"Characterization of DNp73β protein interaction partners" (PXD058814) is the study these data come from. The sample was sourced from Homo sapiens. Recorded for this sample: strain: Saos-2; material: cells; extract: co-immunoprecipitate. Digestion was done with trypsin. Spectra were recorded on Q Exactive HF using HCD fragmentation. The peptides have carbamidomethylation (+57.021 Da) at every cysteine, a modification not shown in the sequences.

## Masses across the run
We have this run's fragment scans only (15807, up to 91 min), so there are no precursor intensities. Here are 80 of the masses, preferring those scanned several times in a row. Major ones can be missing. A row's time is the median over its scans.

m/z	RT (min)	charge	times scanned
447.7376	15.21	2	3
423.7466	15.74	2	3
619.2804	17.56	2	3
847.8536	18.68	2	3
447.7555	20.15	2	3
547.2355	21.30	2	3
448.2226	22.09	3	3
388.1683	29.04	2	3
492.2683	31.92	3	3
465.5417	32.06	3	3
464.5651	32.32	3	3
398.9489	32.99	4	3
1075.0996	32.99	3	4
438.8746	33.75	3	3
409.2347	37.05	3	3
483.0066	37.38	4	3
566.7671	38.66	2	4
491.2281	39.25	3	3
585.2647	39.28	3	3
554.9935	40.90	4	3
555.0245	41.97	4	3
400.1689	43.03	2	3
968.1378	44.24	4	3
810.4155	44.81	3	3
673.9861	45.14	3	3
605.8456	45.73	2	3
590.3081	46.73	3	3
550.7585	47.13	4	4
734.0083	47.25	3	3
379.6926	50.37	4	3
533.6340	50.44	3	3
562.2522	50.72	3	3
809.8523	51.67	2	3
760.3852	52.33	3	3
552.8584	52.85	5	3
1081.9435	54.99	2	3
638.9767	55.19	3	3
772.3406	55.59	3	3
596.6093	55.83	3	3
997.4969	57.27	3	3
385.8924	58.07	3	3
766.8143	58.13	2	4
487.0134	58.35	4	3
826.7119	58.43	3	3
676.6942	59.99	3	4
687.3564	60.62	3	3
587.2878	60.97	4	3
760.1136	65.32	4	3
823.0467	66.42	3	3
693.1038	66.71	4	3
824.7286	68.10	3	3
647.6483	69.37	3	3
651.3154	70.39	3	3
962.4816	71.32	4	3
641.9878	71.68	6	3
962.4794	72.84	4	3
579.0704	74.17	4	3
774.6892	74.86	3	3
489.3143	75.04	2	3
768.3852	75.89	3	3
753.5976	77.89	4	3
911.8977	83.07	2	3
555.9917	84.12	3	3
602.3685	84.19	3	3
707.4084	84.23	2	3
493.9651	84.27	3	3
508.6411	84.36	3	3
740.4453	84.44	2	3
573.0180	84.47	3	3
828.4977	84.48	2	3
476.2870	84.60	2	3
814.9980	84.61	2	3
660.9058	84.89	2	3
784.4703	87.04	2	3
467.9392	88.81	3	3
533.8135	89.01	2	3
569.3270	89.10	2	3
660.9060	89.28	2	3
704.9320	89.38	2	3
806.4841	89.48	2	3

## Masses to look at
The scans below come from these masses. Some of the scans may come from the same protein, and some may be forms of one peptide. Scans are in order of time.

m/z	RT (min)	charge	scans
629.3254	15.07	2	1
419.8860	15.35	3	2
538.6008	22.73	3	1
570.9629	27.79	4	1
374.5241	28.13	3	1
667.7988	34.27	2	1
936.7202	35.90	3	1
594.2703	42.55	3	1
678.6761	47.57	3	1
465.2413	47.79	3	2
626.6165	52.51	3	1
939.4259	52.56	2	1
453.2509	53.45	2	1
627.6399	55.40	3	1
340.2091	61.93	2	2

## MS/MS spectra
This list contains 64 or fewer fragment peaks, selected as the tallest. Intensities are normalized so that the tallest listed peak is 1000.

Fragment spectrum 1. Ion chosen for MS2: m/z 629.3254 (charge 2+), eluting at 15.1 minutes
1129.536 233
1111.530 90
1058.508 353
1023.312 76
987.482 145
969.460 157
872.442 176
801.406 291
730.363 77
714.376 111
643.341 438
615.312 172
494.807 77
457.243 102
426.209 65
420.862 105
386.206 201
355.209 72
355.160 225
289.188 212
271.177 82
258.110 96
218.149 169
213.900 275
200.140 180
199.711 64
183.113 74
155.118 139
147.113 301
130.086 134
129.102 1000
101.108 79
Interpreted peaks: 147.113 [y1]; 218.149 [y2]; 289.188 [y3]; 1129.536 [y11]; 969.460 [b9]; 1111.530 [b11]; 129.102 [y1-H2O]; 130.086 [y1-NH3]; 200.140 [y2-H2O]; 271.177 [y3-H2O]; 457.243 [y5-H2O]; 101.108 [a1]; 258.110 [internal EGA]
Peptide matches: {"KKEPGDQEGAAK": 0.90}

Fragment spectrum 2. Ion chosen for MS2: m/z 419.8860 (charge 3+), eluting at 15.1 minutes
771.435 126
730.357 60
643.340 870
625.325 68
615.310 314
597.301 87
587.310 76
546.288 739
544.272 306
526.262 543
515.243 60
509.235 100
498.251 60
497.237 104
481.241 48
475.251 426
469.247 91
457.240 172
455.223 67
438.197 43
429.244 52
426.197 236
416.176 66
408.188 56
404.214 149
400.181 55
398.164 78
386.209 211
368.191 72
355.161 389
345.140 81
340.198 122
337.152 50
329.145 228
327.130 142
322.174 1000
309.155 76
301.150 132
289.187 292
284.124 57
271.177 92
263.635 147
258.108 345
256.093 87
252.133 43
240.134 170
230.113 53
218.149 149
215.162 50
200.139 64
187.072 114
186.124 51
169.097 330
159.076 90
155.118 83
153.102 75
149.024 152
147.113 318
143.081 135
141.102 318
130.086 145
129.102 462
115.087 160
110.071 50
Same neutral mass as scan 1, in a different charge state and at about the same time. Shared peaks include that scan's y1, y2 and y3.
Interpreted peaks: 147.113 [y1]; 218.149 [y2]; 289.187 [y3]; 475.251 [y5]; 129.102 [b2(2+)]; 130.086 [y1-NH3]; 200.139 [y2-H2O]; 271.177 [y3-H2O]; 457.240 [y5-H2O]
Peptide matches: {"KKEPGDQEGAAK": 0.90}

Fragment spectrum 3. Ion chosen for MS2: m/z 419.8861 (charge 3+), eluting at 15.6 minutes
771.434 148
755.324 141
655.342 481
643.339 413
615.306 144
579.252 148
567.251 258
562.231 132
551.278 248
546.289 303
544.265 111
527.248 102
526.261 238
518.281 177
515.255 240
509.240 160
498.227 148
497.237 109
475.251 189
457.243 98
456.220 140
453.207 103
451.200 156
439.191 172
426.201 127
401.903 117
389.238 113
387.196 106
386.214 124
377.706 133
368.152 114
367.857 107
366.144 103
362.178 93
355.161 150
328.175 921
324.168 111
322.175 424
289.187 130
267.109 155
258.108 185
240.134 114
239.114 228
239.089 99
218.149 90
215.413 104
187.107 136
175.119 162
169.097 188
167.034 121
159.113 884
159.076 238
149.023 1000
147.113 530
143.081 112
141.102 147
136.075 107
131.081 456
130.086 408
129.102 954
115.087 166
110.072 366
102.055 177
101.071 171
The same neutral mass as scan 1, in a different charge state. Recurring here: scan 1's y1, y2 and y3.
Interpreted peaks: 147.113 [y1]; 218.149 [y2]; 289.187 [y3]; 475.251 [y5]; 129.102 [b2(2+)]; 655.342 [b6]; 328.175 [b6(2+)]; 130.086 [y1-NH3]; 457.243 [y5-H2O]; 258.108 [internal EGA]; 101.071 [Q immonium]; 102.055 [E immonium]
Peptide matches: {"KKEPGDQEGAAK": 0.99}
Likely co-fragmented peptide: THEAQIQEM(ox)R, 3+, precursor 420.20. Ions: 175.119 [y1]; 239.114 [b2]; 439.191 [b4]; 451.200 [y3]; 567.251 [b5]; 579.252 [y4]

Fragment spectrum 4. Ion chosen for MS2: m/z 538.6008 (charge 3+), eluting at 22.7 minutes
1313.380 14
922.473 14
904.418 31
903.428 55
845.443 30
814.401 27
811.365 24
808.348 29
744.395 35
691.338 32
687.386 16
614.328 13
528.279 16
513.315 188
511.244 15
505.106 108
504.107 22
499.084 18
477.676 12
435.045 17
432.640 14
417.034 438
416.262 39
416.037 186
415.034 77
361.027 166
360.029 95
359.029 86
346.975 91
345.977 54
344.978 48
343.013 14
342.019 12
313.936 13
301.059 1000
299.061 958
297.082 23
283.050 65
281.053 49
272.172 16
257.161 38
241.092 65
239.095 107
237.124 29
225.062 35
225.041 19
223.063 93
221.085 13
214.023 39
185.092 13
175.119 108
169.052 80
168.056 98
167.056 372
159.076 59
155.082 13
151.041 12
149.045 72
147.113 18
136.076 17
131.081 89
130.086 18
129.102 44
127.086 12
Interpreted peaks: 147.113 [y1]; 691.338 [y6]; 513.315 [b4]; 257.161 [b4(2+)]; 129.102 [y1-H2O]; 130.086 [y1-NH3]; 237.124 [y4-H2O(2+)]; 811.365 [y7-NH3]
Peptide matches: {"KVREGESHAENETK": 0.60}

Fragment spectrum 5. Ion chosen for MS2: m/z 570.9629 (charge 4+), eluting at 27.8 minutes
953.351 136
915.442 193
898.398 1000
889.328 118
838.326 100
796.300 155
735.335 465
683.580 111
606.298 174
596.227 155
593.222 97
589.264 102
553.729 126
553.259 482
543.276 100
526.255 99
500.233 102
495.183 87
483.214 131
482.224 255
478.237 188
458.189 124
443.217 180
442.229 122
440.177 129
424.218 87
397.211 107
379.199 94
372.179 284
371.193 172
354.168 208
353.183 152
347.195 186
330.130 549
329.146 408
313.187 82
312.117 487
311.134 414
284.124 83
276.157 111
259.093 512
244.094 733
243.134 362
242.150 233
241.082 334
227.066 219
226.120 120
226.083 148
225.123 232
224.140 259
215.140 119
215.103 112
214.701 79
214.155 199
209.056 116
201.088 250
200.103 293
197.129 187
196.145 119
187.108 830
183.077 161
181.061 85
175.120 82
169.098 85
Interpreted peaks: 175.120 [y1]; 495.183 [y3]; 596.227 [y4]; 838.326 [y6]; 953.351 [y7]; 796.300 [y12(2+)]; 889.328 [y14(2+)]; 593.222 [y14(3+)]; 215.103 [b2]; 187.108 [a2]
Peptide matches: {"DVECGEGHFCHDNQTCCR": 0.90}

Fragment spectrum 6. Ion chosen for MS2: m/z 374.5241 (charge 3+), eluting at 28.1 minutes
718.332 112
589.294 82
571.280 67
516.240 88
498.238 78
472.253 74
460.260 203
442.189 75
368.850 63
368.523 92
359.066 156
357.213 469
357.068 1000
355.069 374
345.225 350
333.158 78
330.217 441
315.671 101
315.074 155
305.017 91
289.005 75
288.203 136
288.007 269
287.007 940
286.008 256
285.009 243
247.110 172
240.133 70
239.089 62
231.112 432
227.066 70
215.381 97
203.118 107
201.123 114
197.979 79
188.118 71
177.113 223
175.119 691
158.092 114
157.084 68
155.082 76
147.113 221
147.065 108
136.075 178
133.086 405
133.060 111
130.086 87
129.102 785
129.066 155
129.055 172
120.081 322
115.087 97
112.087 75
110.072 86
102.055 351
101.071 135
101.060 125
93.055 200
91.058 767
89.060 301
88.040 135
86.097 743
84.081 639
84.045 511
Interpreted peaks: 175.119 [y1]; 288.203 [y2]; 345.225 [y3]; 589.294 [y5]; 718.332 [y6]; 158.092 [y1-NH3]; 571.280 [y5-H2O]; 516.240 [b4-NH3]; 101.071 [a1]; 368.523 [precursor-H2O(3+)]; 368.850 [precursor-NH3(3+)]; 84.045 [E-H2O immonium]; 84.081 [K-NH3 immonium]; 86.097 [L/I immonium]; 88.040 [D immonium]; 102.055 [E immonium]; 112.087 [R-NH3 immonium]; 120.081 [F immonium]
Peptide matches: {"QFKEEDGLR": 0.99}

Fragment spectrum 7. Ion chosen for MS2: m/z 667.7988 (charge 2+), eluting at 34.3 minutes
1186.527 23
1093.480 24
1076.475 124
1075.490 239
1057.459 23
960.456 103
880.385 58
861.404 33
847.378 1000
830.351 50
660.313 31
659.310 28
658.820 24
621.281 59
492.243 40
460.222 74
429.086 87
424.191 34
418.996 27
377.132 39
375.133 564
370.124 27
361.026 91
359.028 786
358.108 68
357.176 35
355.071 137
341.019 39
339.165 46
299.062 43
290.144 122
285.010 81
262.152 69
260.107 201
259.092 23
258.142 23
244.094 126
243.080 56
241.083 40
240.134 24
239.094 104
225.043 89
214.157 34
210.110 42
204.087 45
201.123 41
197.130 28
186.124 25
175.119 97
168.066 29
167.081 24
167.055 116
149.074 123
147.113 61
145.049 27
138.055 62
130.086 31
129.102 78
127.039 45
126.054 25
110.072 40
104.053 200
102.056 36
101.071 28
Interpreted peaks: 175.119 [y1]; 262.152 [y2]; 492.243 [y4]; 621.281 [y5]; 847.378 [y7]; 424.191 [y7(2+)]; 960.456 [y8]; 1075.490 [y9]; 260.107 [b2]; 375.133 [b3]; 830.351 [y7-NH3]; 1186.527 [y10-NH3]; 243.080 [b2-NH3]; 358.108 [b3-NH3]; 241.083 [internal EE-H2O]; 244.094 [internal QD]; 259.092 [internal EE]; 357.176 [internal QDI]; 101.071 [Q immonium]; 102.056 [E immonium]; 104.053 [M immonium]
Peptide matches: {"MQDIPEETESR": 0.99}

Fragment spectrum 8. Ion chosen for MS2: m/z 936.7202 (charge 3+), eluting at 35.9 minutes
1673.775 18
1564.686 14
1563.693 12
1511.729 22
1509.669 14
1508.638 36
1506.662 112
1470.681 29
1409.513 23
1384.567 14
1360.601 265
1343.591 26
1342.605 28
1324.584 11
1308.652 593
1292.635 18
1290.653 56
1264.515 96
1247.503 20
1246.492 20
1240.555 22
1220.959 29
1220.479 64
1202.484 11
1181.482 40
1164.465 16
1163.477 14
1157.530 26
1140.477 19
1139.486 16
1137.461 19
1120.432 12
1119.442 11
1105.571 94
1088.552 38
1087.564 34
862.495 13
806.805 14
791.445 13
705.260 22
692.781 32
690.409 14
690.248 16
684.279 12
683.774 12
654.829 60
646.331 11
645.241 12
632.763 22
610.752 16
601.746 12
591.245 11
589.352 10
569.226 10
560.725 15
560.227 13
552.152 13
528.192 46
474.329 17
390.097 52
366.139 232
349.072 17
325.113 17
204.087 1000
Interpreted peaks: 474.329 [y4]; 589.352 [y5]; 690.409 [y6]; 791.445 [y7]; 862.495 [y8]; 204.087 [ox HexNAc]; 366.139 [ox HexHexNAc]; 528.192 [ox Hex2HexNAc]; 654.829 [Y1(2+)]; 1105.571 [Y0]; 1308.652 [Y1]; 1511.729 [Y2]; 1673.775 [Y3]
Peptide matches: {"EN(HexNAc2Hex8)ATTDLLTK": 0.90}

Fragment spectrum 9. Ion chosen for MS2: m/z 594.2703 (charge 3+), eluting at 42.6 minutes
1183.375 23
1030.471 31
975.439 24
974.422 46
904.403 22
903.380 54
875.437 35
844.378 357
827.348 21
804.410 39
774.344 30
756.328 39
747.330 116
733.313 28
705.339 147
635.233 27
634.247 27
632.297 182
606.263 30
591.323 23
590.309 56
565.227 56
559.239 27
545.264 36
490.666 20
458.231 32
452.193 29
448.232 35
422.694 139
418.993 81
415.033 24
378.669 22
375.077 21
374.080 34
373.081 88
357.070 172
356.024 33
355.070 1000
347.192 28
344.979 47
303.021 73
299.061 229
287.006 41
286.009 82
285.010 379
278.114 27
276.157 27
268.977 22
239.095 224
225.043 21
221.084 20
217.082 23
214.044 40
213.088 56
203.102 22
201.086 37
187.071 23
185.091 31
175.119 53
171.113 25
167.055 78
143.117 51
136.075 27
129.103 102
Interpreted peaks: 175.119 [y1]; 458.231 [y4]; 545.264 [y5]; 632.297 [y6]; 747.330 [y7]; 844.378 [y8]; 422.694 [y8(2+)]; 1030.471 [y10]; 217.082 [b2]; 565.227 [b5]; 827.348 [y8-NH3]; 774.344 [y15-NH3(2+)]; 634.247 [b6-H2O]; 635.233 [b6-NH3]; 733.313 [b7-H2O]; 136.075 [Y immonium]
Peptide matches: {"TDYNASVSVPDSSGPER": 0.99}

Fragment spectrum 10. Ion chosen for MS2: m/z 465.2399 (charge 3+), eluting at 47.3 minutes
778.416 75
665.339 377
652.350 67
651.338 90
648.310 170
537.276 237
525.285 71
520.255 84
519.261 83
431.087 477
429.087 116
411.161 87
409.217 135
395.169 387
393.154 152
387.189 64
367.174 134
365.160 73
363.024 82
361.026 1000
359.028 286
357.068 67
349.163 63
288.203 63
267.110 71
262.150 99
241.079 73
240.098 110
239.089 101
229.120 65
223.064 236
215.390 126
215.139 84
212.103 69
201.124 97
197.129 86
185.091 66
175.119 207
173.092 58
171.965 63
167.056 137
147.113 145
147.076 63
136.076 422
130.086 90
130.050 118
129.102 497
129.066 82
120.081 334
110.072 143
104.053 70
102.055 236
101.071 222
Interpreted peaks: 175.119 [y1]; 262.150 [y2]; 409.217 [y3]; 537.276 [y4]; 665.339 [y5]; 778.416 [y6]; 387.189 [b4]; 519.261 [y4-H2O]; 520.255 [y4-NH3]; 648.310 [y5-NH3]; 101.071 [Q immonium]; 102.055 [E immonium]; 120.081 [F immonium]
Peptide matches: {"LGESQTLQQFSR": 0.99}

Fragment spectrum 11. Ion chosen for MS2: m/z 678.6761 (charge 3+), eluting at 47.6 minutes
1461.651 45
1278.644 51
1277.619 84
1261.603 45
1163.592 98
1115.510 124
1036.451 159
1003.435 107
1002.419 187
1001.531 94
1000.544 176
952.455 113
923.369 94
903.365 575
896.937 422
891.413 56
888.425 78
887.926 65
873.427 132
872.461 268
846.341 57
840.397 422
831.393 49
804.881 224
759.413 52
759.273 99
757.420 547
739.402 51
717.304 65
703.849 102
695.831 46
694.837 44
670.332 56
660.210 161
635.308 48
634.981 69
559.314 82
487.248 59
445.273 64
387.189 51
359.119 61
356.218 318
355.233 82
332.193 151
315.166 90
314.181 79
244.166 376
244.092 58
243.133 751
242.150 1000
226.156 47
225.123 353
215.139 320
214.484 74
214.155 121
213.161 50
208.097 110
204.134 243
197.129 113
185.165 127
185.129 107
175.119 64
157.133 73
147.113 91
Interpreted peaks: 147.113 [y1]; 204.134 [y2]; 332.193 [y3]; 445.273 [y4]; 559.314 [y5]; 757.420 [y7]; 1000.544 [y9]; 1163.592 [y10]; 703.849 [y12(2+)]; 804.881 [y14(2+)]; 840.397 [y15(2+)]; 896.937 [y16(2+)]; 242.150 [b2]; 355.233 [b3]; 314.181 [y3-H2O]; 315.166 [y3-NH3]; 739.402 [y7-H2O]; 694.837 [y12-H2O(2+)]; 831.393 [y15-H2O(2+)]; 887.926 [y16-H2O(2+)]; 888.425 [y16-NH3(2+)]; 952.455 [y17-NH3(2+)]; 225.123 [b2-NH3]; 214.155 [a2]; 157.133 [internal IA-CO]; 185.129 [internal IA]; 244.092 [internal EN]; 359.119 [internal DEN]; 387.189 [internal IASD]
Peptide matches: {"LQIASDENYKDPTNLQGK": 0.99}

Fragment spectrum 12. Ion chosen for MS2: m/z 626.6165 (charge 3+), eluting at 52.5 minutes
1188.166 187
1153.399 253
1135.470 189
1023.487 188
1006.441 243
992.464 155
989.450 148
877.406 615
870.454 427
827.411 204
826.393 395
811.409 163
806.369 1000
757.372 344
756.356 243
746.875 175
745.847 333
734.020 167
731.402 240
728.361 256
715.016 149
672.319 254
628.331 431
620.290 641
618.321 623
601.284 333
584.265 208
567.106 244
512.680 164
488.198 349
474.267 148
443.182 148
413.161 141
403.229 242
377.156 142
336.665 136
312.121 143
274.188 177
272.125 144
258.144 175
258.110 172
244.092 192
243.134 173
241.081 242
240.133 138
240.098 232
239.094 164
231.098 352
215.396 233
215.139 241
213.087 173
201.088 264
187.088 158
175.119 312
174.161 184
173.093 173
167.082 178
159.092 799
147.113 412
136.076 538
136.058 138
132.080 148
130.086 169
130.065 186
Interpreted peaks: 147.113 [y1]; 620.290 [y5]; 806.369 [y6]; 877.406 [y7]; 1006.441 [y8]; 231.098 [b2]; 488.198 [b4]; 601.284 [b5]; 672.319 [b6]; 130.086 [y1-NH3]; 258.144 [y2-H2O]; 213.087 [b2-H2O]; 272.125 [internal AAE]; 159.092 [W immonium]
Peptide matches: {"TEEQIAAEEAWNETEK": 0.99}

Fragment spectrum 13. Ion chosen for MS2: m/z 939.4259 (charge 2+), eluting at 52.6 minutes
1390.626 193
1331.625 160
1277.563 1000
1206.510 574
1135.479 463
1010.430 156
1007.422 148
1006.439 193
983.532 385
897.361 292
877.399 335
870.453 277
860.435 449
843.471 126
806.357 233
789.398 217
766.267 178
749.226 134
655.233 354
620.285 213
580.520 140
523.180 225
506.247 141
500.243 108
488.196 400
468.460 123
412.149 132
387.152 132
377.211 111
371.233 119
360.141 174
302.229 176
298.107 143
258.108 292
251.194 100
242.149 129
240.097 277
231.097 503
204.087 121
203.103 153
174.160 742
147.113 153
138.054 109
Same neutral mass as scan 12, in a different charge state and at about the same time. Recurring here: scan 12's b2, b4, y1, y5, y6, y7 and y8.
Interpreted peaks: 147.113 [y1]; 506.247 [y4]; 620.285 [y5]; 806.357 [y6]; 877.399 [y7]; 1006.439 [y8]; 1135.479 [y9]; 1206.510 [y10]; 1277.563 [y11]; 1390.626 [y12]; 231.097 [b2]; 360.141 [b3]; 488.196 [b4]; 203.103 [a2]; 240.097 [internal EQ-H2O]; 242.149 [internal QI]; 258.108 [internal EQ]
Peptide matches: {"TEEQIAAEEAWNETEK": 0.99}

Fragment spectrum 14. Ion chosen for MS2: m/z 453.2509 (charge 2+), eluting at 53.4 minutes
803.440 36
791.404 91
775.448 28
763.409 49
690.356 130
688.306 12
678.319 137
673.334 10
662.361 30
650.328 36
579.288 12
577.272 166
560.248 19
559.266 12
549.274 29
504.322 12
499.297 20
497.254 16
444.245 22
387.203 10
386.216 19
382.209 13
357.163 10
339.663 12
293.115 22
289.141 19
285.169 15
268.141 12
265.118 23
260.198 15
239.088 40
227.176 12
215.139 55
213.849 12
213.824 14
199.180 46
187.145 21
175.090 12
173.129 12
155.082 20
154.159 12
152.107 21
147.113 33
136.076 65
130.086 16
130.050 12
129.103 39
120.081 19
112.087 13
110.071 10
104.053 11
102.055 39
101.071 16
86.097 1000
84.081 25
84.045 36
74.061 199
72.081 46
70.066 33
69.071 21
Interpreted peaks: 147.113 [y1]; 577.272 [y5]; 289.141 [y5(2+)]; 678.319 [y6]; 339.663 [y6(2+)]; 444.245 [b4]; 559.266 [b5]; 130.086 [y1-NH3]; 560.248 [y5-NH3]; 72.081 [V immonium]; 86.097 [L/I immonium]
Peptide matches: {"KVTDDISK": 0.60}

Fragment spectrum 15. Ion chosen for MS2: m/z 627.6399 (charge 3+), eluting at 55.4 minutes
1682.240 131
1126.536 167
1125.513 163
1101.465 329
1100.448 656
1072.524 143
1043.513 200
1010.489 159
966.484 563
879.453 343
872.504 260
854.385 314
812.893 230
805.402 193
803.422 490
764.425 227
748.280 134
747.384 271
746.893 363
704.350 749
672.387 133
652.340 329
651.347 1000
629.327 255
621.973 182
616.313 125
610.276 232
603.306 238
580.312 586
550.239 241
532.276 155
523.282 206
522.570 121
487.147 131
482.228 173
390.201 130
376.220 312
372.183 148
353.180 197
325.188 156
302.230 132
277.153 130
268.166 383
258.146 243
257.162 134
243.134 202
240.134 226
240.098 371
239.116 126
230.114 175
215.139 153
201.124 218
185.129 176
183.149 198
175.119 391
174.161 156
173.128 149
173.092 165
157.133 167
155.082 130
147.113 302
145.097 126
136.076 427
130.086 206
Interpreted peaks: 147.113 [y1]; 376.220 [y3]; 523.282 [y4]; 580.312 [y5]; 651.347 [y6]; 764.425 [y7]; 879.453 [y8]; 1010.489 [y9]; 1125.513 [y10]; 812.893 [y14(2+)]; 130.086 [y1-NH3]; 257.162 [y2-H2O]; 258.146 [y2-NH3]; 239.116 [b2-H2O]; 240.098 [b2-NH3]; 353.180 [b3-NH3]; 482.228 [b4-NH3]; 610.276 [b5-H2O]; 854.385 [b7-NH3]; 1100.448 [b9-NH3]; 550.239 [b9-H2O(2+)]; 621.973 [precursor-NH3(3+)]
Peptide matches: {"QQLEEKDMDIAGFTQK": 0.99}

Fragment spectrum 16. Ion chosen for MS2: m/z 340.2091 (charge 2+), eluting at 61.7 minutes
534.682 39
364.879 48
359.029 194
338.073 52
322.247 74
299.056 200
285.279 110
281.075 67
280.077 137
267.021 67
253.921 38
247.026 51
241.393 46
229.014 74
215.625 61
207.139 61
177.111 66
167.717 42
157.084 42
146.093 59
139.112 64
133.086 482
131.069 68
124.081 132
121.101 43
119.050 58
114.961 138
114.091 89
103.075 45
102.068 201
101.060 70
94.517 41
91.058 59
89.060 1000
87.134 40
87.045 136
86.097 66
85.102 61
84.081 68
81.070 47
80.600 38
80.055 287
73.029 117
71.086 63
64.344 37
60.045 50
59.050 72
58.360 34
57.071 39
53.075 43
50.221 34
Interpreted peaks: none
Peptide matches: none found

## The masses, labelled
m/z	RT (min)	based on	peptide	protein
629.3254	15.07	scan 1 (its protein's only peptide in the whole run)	KKEPGDQEGAAK	CHD6 (rests on one peptide)
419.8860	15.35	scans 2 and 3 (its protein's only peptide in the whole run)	KKEPGDQEGAAK	CHD6 (rests on one peptide)
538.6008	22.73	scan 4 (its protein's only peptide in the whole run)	KVREGESHAENETK (uncertain)	CAVIN2, if the peptide is right (rests on one peptide)
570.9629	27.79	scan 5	DVECGEGHFCHDNQTCCR	GRN
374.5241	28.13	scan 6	QFKEEDGLR	VAPB
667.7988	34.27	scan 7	MQDIPEETESR	ARHGEF2
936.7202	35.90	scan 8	EN(HexNAc2Hex8)ATTDLLTK	GRN
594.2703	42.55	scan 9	TDYNASVSVPDSSGPER	HNRNPK
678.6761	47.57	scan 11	LQIASDENYKDPTNLQGK	SPTAN1
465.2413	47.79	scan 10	LGESQTLQQFSR	SPTAN1
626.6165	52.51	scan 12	TEEQIAAEEAWNETEK	MYO18A
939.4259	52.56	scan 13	TEEQIAAEEAWNETEK	MYO18A
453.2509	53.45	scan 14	KVTDDISK (uncertain)	NEB, if the peptide is right
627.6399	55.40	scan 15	QQLEEKDMDIAGFTQK	MYO18A
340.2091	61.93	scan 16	probably an ethoxylated polymer, one of a series with steps of C2H4O	-

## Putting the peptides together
- Scans 5 and 8: 2 peptides of Progranulin (GRN, P28799). These scans cover residues 264-273 and 518-535 of its 593 residues.
- Scans 10 and 11: 2 peptides of Spectrin alpha chain, non-erythrocytic 1 (SPTAN1, Q13813). These scans cover residues 64-81 and 1547-1558 of its 2472 residues.
- Scans 12, 13 and 15: 2 peptides of Unconventional myosin-XVIIIa (MYO18A, Q92614). These scans cover residues 336-351 and 1500-1515 of its 2054 residues.